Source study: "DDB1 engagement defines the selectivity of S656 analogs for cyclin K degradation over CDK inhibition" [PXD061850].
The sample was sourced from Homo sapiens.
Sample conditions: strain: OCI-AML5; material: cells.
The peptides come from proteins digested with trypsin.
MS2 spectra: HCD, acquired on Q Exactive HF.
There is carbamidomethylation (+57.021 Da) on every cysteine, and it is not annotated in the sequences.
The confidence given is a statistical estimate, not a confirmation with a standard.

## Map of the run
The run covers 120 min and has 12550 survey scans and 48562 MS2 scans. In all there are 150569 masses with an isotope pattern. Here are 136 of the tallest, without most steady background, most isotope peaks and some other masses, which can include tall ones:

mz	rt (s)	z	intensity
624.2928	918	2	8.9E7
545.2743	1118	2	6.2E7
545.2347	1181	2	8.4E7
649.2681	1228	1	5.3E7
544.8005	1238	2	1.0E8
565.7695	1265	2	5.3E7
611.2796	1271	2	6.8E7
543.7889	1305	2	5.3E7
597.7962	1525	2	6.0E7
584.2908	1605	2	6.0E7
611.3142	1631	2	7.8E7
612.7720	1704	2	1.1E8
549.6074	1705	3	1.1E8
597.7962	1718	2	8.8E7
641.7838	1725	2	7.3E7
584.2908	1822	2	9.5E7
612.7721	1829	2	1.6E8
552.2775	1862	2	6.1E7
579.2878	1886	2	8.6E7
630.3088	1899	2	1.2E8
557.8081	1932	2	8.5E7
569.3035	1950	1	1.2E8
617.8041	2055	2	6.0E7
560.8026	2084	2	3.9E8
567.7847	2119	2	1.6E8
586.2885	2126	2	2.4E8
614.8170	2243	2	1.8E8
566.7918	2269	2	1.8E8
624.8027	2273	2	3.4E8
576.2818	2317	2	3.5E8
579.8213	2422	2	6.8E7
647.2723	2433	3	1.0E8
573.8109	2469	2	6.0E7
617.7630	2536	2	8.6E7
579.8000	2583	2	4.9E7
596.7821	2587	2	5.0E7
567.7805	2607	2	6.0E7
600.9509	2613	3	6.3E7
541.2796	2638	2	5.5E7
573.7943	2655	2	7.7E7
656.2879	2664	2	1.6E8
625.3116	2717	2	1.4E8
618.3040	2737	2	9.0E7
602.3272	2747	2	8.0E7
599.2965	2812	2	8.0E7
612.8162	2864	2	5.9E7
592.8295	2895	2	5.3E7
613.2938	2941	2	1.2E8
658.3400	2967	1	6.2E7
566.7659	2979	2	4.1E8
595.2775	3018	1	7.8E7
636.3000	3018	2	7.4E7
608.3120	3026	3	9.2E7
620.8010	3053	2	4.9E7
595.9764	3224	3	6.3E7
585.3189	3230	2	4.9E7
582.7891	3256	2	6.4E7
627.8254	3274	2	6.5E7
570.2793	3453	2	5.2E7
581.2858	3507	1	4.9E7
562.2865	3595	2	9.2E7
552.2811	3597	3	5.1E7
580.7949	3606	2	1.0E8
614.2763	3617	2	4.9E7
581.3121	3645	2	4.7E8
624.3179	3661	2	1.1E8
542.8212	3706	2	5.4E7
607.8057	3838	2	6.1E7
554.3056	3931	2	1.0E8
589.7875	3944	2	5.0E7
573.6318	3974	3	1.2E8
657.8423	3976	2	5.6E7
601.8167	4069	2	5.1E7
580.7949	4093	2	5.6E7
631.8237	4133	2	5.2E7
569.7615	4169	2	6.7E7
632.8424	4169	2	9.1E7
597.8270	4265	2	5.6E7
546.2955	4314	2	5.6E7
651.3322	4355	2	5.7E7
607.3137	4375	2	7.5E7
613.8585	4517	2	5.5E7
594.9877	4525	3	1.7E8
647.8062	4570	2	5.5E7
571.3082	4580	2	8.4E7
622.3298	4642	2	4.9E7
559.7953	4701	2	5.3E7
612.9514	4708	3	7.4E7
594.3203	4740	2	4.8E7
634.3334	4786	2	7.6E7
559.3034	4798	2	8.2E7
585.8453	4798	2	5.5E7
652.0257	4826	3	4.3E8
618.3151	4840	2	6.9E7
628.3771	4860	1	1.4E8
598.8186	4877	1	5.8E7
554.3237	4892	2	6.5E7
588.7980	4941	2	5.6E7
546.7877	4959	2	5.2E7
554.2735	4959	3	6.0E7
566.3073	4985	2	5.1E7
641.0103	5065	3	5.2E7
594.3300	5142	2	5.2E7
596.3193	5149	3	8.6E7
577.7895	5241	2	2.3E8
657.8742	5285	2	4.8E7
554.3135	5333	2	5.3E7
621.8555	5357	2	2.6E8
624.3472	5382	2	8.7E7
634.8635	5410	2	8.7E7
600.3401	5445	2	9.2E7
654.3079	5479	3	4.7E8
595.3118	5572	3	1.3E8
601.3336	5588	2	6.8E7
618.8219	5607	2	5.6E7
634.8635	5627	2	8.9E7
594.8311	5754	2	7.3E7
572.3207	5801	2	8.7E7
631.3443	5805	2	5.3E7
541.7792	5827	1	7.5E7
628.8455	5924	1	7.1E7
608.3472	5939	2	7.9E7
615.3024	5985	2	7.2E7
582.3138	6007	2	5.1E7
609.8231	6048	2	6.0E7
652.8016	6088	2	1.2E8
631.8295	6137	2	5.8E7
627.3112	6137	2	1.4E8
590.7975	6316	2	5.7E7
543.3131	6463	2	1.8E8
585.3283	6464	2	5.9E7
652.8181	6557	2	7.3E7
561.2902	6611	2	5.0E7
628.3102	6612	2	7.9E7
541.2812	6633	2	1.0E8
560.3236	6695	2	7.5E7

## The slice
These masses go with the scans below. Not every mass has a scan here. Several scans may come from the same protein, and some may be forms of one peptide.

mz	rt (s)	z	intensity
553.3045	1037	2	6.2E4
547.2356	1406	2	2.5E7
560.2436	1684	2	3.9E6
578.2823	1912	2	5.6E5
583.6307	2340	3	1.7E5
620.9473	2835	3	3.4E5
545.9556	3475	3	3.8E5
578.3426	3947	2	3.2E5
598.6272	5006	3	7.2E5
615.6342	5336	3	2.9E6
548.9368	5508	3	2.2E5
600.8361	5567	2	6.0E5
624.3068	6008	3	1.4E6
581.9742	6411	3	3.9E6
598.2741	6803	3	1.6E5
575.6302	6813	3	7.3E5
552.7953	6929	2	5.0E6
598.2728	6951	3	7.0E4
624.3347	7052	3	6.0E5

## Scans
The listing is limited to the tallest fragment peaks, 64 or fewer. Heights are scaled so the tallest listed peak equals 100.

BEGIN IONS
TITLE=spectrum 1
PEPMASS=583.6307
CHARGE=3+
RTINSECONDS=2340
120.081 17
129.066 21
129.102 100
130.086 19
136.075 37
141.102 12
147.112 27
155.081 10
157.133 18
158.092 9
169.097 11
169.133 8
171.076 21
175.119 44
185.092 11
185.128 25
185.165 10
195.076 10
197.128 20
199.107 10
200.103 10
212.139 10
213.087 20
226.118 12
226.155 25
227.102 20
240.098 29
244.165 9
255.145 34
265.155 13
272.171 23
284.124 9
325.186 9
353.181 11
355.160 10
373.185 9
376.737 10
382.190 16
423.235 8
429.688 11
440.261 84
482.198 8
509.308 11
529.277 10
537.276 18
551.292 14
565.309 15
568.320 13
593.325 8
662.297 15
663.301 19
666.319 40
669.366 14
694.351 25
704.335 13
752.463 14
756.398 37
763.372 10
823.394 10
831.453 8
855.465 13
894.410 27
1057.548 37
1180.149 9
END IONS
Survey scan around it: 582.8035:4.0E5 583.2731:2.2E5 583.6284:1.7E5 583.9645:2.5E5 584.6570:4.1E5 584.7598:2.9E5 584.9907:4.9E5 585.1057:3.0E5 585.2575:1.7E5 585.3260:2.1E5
Fragment matches:
a2 157.133
y1-NH3 158.092
y1 175.119
b2 185.128
a3 244.165
y2-NH3 255.145
y2 272.171
QEP internal 355.160
b7-H2O^2 373.185
b7^2 382.190
y4-NH3 423.235
y4 440.261
SHQE internal 482.198
b5 537.276
y5-NH3 551.292
y5 568.320
b6 666.319
y6 669.366
y7 756.398
b7 763.372
y8 855.465
b8 894.410
Best match: ALSHQEPMVSTQPAPR
Assignment confidence: secure, 99%
Source protein: RAS protein activator like-3 (RASAL3, Q86YV0)

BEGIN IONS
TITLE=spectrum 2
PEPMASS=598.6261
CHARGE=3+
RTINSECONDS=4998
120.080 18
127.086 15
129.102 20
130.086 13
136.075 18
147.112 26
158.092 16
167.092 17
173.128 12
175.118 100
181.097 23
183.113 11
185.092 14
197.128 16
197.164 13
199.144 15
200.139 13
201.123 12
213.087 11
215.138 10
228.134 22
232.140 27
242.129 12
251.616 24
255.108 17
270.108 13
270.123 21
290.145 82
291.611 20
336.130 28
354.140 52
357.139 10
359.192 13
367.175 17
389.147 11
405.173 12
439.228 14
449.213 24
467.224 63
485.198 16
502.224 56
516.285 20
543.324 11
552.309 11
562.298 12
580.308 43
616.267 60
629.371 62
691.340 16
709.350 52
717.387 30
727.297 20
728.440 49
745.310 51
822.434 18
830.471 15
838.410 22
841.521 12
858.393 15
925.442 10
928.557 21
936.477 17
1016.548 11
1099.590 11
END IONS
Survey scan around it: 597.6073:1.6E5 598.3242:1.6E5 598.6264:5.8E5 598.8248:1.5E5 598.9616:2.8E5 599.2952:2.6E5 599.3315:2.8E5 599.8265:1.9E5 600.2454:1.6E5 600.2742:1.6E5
Fragment matches:
y1-NH3 158.092
y1 175.118
PD-CO internal 185.092
LN-CO internal 200.139
PD internal 213.087
LN internal 228.134
y4^2 251.616
y2 290.145
b3-H2O 336.130
b3 354.140
y3 405.173
a4 439.228
b4-H2O 449.213
b4 467.224
y4-NH3 485.198
y4 502.224
a5 552.309
b5-H2O 562.298
b5 580.308
y5 616.267
b6-H2O 691.340
b6 709.350
y6-H2O 727.297
y6 745.310
b7 822.434
y7 858.393
b8 936.477
Best match: ESHLIELNIENPDDR
Assignment confidence: secure, 99%
Source protein: SAM domain-containing protein SAMSN-1 (SAMSN1, Q9NSI8)

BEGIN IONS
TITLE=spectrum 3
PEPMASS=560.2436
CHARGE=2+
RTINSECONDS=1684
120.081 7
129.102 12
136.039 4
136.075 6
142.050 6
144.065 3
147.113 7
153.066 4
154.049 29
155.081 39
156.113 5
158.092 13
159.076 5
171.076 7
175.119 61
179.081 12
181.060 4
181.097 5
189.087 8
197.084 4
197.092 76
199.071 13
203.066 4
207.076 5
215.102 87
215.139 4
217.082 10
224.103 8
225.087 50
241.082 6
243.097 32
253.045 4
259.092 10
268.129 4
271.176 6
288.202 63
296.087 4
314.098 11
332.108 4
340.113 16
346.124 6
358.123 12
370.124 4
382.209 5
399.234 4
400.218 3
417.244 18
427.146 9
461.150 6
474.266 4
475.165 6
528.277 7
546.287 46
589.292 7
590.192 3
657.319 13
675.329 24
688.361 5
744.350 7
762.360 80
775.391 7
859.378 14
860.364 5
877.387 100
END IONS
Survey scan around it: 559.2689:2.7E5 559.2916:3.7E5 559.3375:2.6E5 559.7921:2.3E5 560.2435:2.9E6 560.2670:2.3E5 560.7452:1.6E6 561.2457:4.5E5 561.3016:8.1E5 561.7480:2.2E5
Fragment matches:
b1 142.050
y1-NH3 158.092
y1 175.119
TD-CO internal 189.087
TD-H2O internal 199.071
DS internal 203.066
a2 215.102
TD internal 217.082
b2-H2O 225.087
EE-H2O internal 241.082
b2 243.097
EE internal 259.092
y2-NH3 271.176
y2 288.202
DSE-H2O internal 314.098
DSE internal 332.108
b3-H2O 340.113
SEE internal 346.124
b3 358.123
y3-H2O 399.234
y3-NH3 400.218
y3 417.244
b4-H2O 427.146
DSEE internal 461.150
SEEE internal 475.165
y4-H2O 528.277
y4 546.287
y5-H2O 657.319
y5 675.329
y6-H2O 744.350
y6 762.360
y7-H2O 859.378
y7-NH3 860.364
y7 877.387
Best match: [+26.0157]-DTDSEEEIR
Assignment confidence: probable, 90%
Source protein: Calmodulin-1 (CALM1, P0DP23)

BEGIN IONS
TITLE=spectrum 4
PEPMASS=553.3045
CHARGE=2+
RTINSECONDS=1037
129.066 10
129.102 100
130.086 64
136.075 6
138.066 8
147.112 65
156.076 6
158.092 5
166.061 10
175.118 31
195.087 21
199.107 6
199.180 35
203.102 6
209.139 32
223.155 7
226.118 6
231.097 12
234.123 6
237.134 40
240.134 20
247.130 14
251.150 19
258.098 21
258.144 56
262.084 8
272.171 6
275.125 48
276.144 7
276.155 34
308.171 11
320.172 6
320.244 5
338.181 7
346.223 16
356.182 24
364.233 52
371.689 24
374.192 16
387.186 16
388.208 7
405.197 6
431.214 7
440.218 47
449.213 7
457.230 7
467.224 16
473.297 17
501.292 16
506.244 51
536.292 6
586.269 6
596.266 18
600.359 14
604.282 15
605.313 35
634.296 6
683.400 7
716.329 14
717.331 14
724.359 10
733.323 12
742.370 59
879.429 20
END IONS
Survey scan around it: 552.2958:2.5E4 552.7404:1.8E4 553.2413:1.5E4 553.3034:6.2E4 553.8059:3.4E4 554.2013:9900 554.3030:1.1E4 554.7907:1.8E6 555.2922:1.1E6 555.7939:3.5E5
Fragment matches:
y1-H2O 129.102
y1-NH3 130.086
y1 147.112
a2 199.180
TE-CO internal 203.102
HV-CO internal 209.139
TE internal 231.097
HV internal 237.134
HH-CO internal 247.130
b4^2 251.150
y2-H2O 258.144
HH internal 275.125
y2 276.155
HVT-H2O internal 320.172
HVT internal 338.181
b3-H2O 346.223
b3 364.233
y6^2 371.689
HHV internal 374.192
y3-H2O 387.186
LHH internal 388.208
y3 405.197
y7-H2O^2 431.214
y7^2 440.218
HVTE internal 467.224
a4 473.297
b4 501.292
y4 506.244
b5 600.359
y5 605.313
b6-H2O 683.400
y6-H2O 724.359
y6 742.370
y7 879.429
Best match: LLHHVTEEK
Assignment confidence: secure, 99%
Source protein: Ribonuclease H2 subunit B (RNASEH2B, Q5TBB1)

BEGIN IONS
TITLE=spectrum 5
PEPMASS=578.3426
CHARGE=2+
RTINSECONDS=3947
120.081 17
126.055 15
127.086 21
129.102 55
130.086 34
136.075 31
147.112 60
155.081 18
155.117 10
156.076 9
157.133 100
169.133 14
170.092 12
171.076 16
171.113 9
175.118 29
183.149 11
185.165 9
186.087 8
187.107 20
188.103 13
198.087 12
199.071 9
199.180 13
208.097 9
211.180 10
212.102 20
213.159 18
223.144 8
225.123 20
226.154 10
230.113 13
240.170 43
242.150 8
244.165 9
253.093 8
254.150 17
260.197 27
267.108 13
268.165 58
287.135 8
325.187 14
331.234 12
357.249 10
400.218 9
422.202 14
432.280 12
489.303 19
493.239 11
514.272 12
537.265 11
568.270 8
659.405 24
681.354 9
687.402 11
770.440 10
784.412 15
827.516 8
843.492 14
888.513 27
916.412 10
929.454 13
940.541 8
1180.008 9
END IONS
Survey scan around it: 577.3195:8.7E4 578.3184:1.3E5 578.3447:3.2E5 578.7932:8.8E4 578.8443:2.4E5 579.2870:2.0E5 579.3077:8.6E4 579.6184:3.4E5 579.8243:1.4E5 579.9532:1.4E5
Fragment matches:
y1-H2O 129.102
y1-NH3 130.086
y1 147.112
GTA-H2O internal 212.102
GTA internal 230.113
a2 240.170
y2 260.197
b2 268.165
TQG internal 287.135
y3 331.234
TQGL internal 400.218
y4 432.280
y5 489.303
b5-NH3 537.265
y7 659.405
y8-NH3 770.440
y9 888.513
Best match: [+26.0157]-LQTQGLGTALK
Assignment confidence: probable, 85%
Source protein: ERO1-like protein alpha (ERO1A, Q96HE7) (or a close relative)

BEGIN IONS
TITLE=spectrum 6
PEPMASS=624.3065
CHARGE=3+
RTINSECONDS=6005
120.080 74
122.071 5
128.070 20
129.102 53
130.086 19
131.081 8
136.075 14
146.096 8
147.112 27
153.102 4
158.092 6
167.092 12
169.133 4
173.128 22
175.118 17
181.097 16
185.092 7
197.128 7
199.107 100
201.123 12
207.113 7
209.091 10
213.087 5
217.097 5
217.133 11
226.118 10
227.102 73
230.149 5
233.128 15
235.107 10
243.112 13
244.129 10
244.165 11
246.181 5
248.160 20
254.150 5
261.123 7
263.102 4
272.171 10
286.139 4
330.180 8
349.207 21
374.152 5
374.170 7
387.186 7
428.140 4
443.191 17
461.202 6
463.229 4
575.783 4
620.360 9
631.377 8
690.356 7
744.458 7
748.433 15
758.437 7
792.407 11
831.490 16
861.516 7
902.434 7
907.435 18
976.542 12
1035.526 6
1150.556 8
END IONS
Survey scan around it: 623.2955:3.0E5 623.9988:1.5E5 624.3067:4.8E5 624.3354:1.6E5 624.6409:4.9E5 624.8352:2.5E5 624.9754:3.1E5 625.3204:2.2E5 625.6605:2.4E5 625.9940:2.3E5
Fragment matches:
imm. F 120.080
a1 128.070
y1-H2O 129.102
y1-NH3 130.086
y1 147.112
SL-CO internal 173.128
a2 199.107
SL internal 201.123
FS-CO internal 207.113
b2-H2O 209.091
FS-H2O internal 217.097
b2 227.102
y2-H2O 230.149
FS internal 235.107
DK internal 244.129
y2 248.160
FD internal 263.102
y3 349.207
b3 374.170
DGTI internal 387.186
b4-H2O 443.191
b4 461.202
y11^2 575.783
y6 620.360
y8 792.407
y9 907.435
y10 1035.526
y11 1150.556
Best match: [+26.0157]-EAFSLFDKDGDGTITTK
Assignment confidence: probable, 85%
Source protein: Calmodulin-1 (CALM1, P0DP23)

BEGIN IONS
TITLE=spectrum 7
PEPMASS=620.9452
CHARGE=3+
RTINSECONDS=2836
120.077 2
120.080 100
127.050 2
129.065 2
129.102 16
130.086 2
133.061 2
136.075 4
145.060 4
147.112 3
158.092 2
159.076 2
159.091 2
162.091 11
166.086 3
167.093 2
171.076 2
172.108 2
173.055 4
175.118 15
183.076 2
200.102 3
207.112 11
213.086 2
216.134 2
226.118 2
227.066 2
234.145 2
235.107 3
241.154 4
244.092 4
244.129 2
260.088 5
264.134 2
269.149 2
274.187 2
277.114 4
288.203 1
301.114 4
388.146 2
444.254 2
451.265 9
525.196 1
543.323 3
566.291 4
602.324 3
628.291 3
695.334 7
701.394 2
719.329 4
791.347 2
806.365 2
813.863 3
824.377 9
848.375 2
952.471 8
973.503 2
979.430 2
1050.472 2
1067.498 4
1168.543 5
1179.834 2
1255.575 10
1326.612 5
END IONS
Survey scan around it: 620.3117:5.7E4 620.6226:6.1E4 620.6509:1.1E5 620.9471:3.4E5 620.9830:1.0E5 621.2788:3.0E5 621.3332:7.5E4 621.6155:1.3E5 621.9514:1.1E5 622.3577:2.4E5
Fragment matches:
imm. F 120.080
SG-H2O internal 127.050
imm. Y 136.075
SG internal 145.060
y1-NH3 158.092
AS internal 159.076
QA-CO internal 172.108
GD internal 173.055
y1 175.118
QA internal 200.102
a2 207.112
DK-CO internal 216.134
b2 235.107
DQ internal 244.092
DK internal 244.129
SGD internal 260.088
a3 264.134
y2 288.203
GDQ internal 301.114
SGDQ internal 388.146
y3 451.265
y4 566.291
y10^2 628.291
y5 695.334
y12-NH3^2 719.329
y6-H2O 806.365
y14^2 813.863
y6 824.377
y15-H2O^2 848.375
y7 952.471
y8-NH3 1050.472
y8 1067.498
y9 1168.543
y10 1255.575
y11 1326.612
Best match: FSGDQASTDKEEDYIR
Assignment confidence: secure, 99%
Source protein: Ribonuclease H2 subunit B (RNASEH2B, Q5TBB1)

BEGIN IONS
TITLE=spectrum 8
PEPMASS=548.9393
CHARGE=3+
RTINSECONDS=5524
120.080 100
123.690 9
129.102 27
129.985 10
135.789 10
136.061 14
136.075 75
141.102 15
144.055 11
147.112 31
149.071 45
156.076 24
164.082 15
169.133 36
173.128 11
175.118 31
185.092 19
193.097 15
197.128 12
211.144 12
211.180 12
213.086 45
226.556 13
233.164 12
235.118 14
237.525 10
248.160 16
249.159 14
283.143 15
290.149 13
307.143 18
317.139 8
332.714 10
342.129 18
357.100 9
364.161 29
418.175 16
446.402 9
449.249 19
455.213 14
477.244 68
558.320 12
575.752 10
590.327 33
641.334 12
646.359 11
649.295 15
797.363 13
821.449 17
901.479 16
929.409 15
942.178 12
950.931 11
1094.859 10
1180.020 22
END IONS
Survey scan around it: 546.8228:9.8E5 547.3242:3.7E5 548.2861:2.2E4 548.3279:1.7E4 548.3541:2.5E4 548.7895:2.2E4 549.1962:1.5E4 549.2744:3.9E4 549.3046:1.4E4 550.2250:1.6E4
Fragment matches:
imm. F 120.080
y1-H2O 129.102
y1 147.112
b1 164.082
b2 235.118
y2 307.143
b3 364.161
y3-NH3 418.175
a4 449.249
b4 477.244
b5 590.327
y11^2 641.334
y5 649.295
Best match: [+26.0157]-HAELIASTFVDQCK
Assignment confidence: probable, 90%
Source protein: Ataxin-10 (ATXN10, Q9UBB4)

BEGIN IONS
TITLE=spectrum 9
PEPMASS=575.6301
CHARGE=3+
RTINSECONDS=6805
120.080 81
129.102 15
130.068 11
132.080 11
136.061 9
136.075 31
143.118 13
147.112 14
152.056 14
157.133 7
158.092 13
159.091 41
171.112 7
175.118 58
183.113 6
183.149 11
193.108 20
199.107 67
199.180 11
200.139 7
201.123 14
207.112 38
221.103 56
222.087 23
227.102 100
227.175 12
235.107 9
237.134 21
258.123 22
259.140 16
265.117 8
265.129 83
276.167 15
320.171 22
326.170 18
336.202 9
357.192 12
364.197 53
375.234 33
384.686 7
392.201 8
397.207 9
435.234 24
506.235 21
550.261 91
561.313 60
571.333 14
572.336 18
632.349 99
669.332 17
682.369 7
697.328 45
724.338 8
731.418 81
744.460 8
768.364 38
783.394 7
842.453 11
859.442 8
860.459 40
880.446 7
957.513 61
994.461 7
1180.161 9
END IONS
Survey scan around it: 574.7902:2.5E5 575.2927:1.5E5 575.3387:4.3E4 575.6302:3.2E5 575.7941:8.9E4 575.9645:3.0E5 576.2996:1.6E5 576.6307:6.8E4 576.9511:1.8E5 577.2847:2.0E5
Fragment matches:
y1-H2O 129.102
y1 147.112
b3 326.170
y6 731.418
b7 768.364
y7-H2O 842.453
y7 860.459
y8 957.513
b9 994.461
Best match: DPIDVDLPEEAERVK
Assignment confidence: probable, 90%
Source protein: Protein PML (PML, P29590)

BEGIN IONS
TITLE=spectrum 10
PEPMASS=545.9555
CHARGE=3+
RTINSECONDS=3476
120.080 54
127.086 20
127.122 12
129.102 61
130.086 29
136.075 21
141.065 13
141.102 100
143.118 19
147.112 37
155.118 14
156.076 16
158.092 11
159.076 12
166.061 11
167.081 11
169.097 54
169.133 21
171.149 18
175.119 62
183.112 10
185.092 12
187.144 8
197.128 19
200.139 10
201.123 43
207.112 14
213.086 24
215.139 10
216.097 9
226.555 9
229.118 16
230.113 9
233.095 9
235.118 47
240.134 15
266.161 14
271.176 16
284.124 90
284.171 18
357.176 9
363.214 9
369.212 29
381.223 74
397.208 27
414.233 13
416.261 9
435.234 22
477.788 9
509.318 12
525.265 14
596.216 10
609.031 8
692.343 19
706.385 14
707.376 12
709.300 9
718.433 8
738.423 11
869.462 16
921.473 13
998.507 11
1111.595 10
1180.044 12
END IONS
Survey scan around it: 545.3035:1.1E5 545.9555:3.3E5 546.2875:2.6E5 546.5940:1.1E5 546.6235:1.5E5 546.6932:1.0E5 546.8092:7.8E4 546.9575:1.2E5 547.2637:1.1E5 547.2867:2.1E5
Fragment matches:
y1-H2O 129.102
y1-NH3 130.086
a2 141.102
y1 147.112
b2 169.097
y2-H2O 266.161
b3 284.124
y2 284.171
DLQ internal 357.176
y3-H2O 363.214
a4 369.212
y3 381.223
b4 397.208
y7^2 435.234
y4 509.318
b5 525.265
y6 738.423
y7 869.462
y8 998.507
y9 1111.595
Best match: [+26.0157]-AADLQLEMTQKPHK
Assignment confidence: probable, 90%
Source protein: Branched-chain-amino-acid aminotransferase, mitochondrial (BCAT2, O15382)

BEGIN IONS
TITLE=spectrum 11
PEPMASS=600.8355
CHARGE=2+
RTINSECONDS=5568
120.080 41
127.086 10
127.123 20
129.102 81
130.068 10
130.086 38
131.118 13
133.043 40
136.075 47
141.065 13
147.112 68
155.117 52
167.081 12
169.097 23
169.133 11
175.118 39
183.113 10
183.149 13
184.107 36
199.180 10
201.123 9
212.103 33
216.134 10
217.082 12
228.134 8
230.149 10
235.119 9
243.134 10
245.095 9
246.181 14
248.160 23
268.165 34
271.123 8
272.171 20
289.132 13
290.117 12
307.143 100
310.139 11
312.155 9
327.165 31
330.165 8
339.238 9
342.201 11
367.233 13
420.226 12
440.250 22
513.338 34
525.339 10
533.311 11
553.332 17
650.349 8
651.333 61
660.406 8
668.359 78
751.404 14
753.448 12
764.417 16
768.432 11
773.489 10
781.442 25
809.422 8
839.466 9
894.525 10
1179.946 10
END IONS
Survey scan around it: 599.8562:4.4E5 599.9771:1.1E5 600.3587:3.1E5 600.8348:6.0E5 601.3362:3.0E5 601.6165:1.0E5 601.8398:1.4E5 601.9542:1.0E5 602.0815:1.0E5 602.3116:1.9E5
Fragment matches:
a1 127.123
y1-H2O 129.102
y1-NH3 130.086
imm. C(cam) 133.043
y1 147.112
b1 155.117
b5-H2O^2 268.165
y2-H2O 289.132
y2-NH3 290.117
y2 307.143
b3-NH3 310.139
b3 327.165
DII internal 342.201
y3 420.226
b4 440.250
a5 525.339
y4 533.311
b5 553.332
b6-H2O 650.349
b6-NH3 651.333
b6 668.359
a7 753.448
b7-NH3 764.417
b7 781.442
b8 894.525
Best match: [+26.0157]-KGDIIDIICK
Assignment confidence: uncertain, 55%
Source protein: SAM domain-containing protein SAMSN-1 (SAMSN1, Q9NSI8), if the peptide is right

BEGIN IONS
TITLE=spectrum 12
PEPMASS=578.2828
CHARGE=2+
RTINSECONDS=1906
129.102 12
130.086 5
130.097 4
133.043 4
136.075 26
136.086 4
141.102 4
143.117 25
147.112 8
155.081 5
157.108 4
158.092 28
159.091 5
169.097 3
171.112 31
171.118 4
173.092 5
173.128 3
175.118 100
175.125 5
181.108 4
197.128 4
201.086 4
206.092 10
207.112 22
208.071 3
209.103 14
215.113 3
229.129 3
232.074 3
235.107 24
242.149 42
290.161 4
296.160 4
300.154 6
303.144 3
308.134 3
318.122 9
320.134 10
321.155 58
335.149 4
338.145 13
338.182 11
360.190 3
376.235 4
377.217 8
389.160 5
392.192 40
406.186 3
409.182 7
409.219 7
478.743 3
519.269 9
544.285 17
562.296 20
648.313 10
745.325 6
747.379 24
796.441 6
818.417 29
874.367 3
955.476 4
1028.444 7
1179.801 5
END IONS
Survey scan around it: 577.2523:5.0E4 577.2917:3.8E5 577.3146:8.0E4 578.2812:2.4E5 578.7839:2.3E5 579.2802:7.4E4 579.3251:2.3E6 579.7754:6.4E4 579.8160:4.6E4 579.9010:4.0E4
Fragment matches:
imm. C(cam) 133.043
y1-H2O 157.108
y1-NH3 158.092
a2 173.092
y1 175.118
b2 201.086
AVE internal 300.154
y2-NH3 318.122
b3-H2O 320.134
y2 335.149
b3 338.145
y3-NH3 389.160
y3 406.186
b4 409.182
y4 519.269
y5 648.313
y6 747.379
y7 818.417
y8 955.476
Best match: [+26.0157]-SSHAVELACR
Assignment confidence: favoured, 80%
Source protein: Ataxin-10 (ATXN10, Q9UBB4), if the peptide is right

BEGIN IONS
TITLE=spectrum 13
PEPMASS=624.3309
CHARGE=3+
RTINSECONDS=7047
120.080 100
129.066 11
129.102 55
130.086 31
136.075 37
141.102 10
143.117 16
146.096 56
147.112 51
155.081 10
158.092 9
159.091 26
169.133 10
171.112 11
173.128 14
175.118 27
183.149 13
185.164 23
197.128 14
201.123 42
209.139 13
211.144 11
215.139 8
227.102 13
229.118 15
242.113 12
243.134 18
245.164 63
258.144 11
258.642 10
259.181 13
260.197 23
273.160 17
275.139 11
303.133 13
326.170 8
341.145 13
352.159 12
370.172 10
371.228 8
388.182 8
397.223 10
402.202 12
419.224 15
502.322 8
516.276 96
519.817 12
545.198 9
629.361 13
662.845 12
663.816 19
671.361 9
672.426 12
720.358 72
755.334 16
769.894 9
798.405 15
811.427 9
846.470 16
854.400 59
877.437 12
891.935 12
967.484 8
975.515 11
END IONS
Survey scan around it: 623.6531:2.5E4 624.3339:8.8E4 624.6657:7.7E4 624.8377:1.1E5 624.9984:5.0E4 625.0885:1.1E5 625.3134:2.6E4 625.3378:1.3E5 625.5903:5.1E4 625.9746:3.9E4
Fragment matches:
imm. F 120.080
y1-H2O 129.102
y1-NH3 130.086
y1 147.112
imm. W 159.091
a2 169.133
b2 197.128
PGS internal 242.113
y2-NH3 258.144
y5^2 258.642
PGSQ internal 370.172
PIW internal 397.223
y4-NH3 402.202
y4 419.224
y5 516.276
WDQD internal 545.198
y6 629.361
PIWDQD internal 755.334
b7 854.400
b8 967.484
Best match: VPIWDQDIQFLPGSQK
Assignment confidence: probable, 90%
Source protein: WD repeat-containing protein 74 (WDR74, Q6RFH5)

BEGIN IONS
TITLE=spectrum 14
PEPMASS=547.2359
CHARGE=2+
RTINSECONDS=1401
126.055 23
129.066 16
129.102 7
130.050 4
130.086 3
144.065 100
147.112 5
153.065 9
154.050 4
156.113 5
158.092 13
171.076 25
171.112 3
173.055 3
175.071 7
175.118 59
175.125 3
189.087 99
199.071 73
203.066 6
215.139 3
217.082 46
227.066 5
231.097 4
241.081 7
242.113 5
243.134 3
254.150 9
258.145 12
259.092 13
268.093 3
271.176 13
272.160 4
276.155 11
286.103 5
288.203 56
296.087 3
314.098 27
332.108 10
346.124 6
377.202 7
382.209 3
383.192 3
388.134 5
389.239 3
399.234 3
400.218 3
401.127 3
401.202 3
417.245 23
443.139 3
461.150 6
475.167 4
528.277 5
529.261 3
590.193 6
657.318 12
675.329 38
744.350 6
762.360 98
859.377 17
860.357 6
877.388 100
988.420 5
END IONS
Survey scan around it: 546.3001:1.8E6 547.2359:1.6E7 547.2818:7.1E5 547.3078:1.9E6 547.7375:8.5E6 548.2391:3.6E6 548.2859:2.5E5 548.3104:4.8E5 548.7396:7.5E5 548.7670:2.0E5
Against scan 3, this peptide measures about 26.02 Da lighter. Recurring here: scan 3's y1, y2, y3, y5, y6 and y7. Shifted by that mass: scan 3's b2 to 217.082, b3 to 332.108.
Fragment matches:
y1-NH3 158.092
DS-CO internal 175.071
y1 175.118
a2 189.087
b2-H2O 199.071
DS internal 203.066
EI-CO internal 215.139
b2 217.082
EE-CO internal 231.097
EE-H2O internal 241.081
EI internal 243.134
EE internal 259.092
y2-NH3 271.176
y2 288.203
b3-H2O 314.098
b3 332.108
SEE internal 346.124
EEE internal 388.134
y3-H2O 399.234
y3-NH3 400.218
b4-H2O 401.127
y3 417.245
DSEE internal 461.150
SEEE internal 475.167
y4-H2O 528.277
y4-NH3 529.261
y5-H2O 657.318
y5 675.329
y6-H2O 744.350
y6 762.360
y7-H2O 859.377
y7-NH3 860.357
y7 877.388
Best match: DTDSEEEIR
Assignment confidence: secure, 99%
Source protein: Calmodulin-1 (CALM1, P0DP23)

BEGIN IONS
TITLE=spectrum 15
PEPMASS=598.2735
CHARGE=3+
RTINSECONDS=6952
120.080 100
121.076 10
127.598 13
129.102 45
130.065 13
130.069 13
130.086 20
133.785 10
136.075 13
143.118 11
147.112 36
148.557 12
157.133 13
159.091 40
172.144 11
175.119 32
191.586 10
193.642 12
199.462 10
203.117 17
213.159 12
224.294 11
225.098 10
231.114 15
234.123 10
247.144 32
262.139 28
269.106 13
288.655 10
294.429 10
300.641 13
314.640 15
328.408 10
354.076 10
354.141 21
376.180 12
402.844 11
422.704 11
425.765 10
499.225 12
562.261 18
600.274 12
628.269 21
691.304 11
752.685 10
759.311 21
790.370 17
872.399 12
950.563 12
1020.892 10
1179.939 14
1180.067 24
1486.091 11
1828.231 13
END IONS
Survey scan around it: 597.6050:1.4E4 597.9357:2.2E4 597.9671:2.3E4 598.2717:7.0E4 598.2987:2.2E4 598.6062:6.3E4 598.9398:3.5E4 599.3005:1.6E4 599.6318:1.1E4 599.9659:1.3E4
Fragment matches:
imm. F 120.080
y1-H2O 129.102
y1-NH3 130.086
y1 147.112
imm. W 159.091
MV internal 231.114
a2 247.144
y2 262.139
HM internal 269.106
b5^2 314.640
TDH internal 354.141
y4 562.261
a5 600.274
b5 628.269
y5 691.304
b6 759.311
y6 790.370
b7 872.399
Best match: [+26.0157]-TFTDHMLMVEWNDK
Assignment confidence: probable, 90%
Source protein: Branched-chain-amino-acid aminotransferase, mitochondrial (BCAT2, O15382)

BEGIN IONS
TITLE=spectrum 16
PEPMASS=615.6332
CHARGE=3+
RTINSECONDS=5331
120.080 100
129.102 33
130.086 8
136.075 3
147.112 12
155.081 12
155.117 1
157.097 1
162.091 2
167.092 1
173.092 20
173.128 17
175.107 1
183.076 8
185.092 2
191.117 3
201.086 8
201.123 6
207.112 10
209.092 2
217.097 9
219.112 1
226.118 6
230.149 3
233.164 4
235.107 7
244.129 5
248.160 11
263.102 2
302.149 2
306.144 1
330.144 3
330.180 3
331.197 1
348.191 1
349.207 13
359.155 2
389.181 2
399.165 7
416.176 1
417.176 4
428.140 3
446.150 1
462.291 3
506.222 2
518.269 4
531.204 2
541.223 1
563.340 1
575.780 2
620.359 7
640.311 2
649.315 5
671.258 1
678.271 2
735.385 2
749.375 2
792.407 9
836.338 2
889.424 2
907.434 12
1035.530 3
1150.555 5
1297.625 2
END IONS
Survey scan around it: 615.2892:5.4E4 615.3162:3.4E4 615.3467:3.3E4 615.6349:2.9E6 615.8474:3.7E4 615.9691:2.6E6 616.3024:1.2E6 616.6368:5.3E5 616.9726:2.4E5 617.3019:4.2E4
Compared with scan 6, the neutral mass is about 26.02 Da lighter. Recurring here: scan 6's y2, y3, y6, y8, y9, y10, y11 and y11^2. Shifted by that mass: that scan's b2 to 201.086.
Fragment matches:
imm. F 120.080
y1-H2O 129.102
y1-NH3 130.086
y1 147.112
a2 173.092
SL-CO internal 173.128
y3^2 175.107
b2-H2O 183.076
AF-CO internal 191.117
b2 201.086
SL internal 201.123
FS-CO internal 207.112
FS-H2O internal 217.097
AF internal 219.112
y2-H2O 230.149
FS internal 235.107
DK internal 244.129
y2 248.160
FD internal 263.102
AFS internal 306.144
b3-H2O 330.144
FSL-H2O internal 330.180
y3-H2O 331.197
FSL internal 348.191
y3 349.207
DKD internal 359.155
DKDG internal 416.176
b4-H2O 417.176
y4 462.291
FDKD internal 506.222
y10^2 518.269
y5 563.340
y11^2 575.780
y6 620.359
y12-H2O^2 640.311
y12^2 649.315
y7 735.385
y14^2 749.375
y8 792.407
y9-H2O 889.424
y9 907.434
y10 1035.530
y11 1150.555
y12 1297.625
Best match: EAFSLFDKDGDGTITTK
Assignment confidence: secure, 99%
Source protein: Calmodulin-1 (CALM1, P0DP23)

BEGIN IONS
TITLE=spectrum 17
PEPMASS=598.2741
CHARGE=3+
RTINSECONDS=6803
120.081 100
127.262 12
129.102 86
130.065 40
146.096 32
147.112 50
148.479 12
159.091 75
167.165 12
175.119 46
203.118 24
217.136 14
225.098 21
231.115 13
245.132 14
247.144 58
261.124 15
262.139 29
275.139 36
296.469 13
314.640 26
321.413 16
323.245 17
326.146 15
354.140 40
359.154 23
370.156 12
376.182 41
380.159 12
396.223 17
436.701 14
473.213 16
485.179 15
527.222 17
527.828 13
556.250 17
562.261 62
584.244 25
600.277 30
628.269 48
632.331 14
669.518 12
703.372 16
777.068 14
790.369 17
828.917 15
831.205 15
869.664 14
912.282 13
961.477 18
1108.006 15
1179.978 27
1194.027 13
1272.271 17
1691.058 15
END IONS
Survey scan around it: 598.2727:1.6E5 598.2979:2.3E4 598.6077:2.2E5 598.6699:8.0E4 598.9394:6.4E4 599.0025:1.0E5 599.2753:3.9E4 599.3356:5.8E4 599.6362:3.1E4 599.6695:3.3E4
Same precursor as scan 15, but 2 min earlier. Recurring here: that scan's b5, b5^2, y1, y2, y4 and y6.
Fragment matches:
imm. F 120.081
y1-H2O 129.102
y1 147.112
imm. W 159.091
ML-CO internal 217.136
MV internal 231.115
ML internal 245.132
a2 247.144
y2 262.139
b2 275.139
b5^2 314.640
TDH internal 354.140
y3-NH3 359.154
b3 376.182
b6^2 380.159
b7^2 436.701
y11^3 473.213
TDHM internal 485.179
y4 562.261
a5 600.277
b5 628.269
y6 790.369
Best match: [+26.0157]-TFTDHMLMVEWNDK
Assignment confidence: probable, 85%
Source protein: Branched-chain-amino-acid aminotransferase, mitochondrial (BCAT2, O15382)

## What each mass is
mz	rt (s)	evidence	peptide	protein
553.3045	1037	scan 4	LLHHVTEEK	RNASEH2B
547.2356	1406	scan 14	DTDSEEEIR	CALM1
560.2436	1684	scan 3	[+26.0157]-DTDSEEEIR	CALM1
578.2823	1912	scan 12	[+26.0157]-SSHAVELACR (uncertain)	ATXN10, if the peptide is right
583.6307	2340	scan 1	ALSHQEPMVSTQPAPR	RASAL3
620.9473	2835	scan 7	FSGDQASTDKEEDYIR	RNASEH2B
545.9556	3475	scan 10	[+26.0157]-AADLQLEMTQKPHK	BCAT2
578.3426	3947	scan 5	[+26.0157]-LQTQGLGTALK	ERO1A (or a close relative)
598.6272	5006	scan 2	ESHLIELNIENPDDR	SAMSN1
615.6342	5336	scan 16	EAFSLFDKDGDGTITTK	CALM1
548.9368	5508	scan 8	[+26.0157]-HAELIASTFVDQCK	ATXN10
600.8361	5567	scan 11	[+26.0157]-KGDIIDIICK (uncertain)	SAMSN1, if the peptide is right
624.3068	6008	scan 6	[+26.0157]-EAFSLFDKDGDGTITTK	CALM1
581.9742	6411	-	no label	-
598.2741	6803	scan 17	[+26.0157]-TFTDHMLMVEWNDK	BCAT2
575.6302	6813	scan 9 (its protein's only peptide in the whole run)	DPIDVDLPEEAERVK	PML (rests on one peptide)
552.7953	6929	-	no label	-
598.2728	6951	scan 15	[+26.0157]-TFTDHMLMVEWNDK	BCAT2
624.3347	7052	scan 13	VPIWDQDIQFLPGSQK	WDR74

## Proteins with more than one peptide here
- Scans 3, 6, 14 and 16: 2 peptides of Calmodulin-1 (CALM1, P0DP23). These scans cover residues 15-31 and 79-87 of its 149 residues.
- Scans 4 and 7: 2 peptides of Ribonuclease H2 subunit B (RNASEH2B, Q5TBB1). These scans cover residues 137-145 and 195-210 of its 312 residues.
- Scans 10, 15 and 17: 2 peptides of Branched-chain-amino-acid aminotransferase, mitochondrial (BCAT2, O15382). These scans cover residues 34-47 and 60-73 of its 392 residues.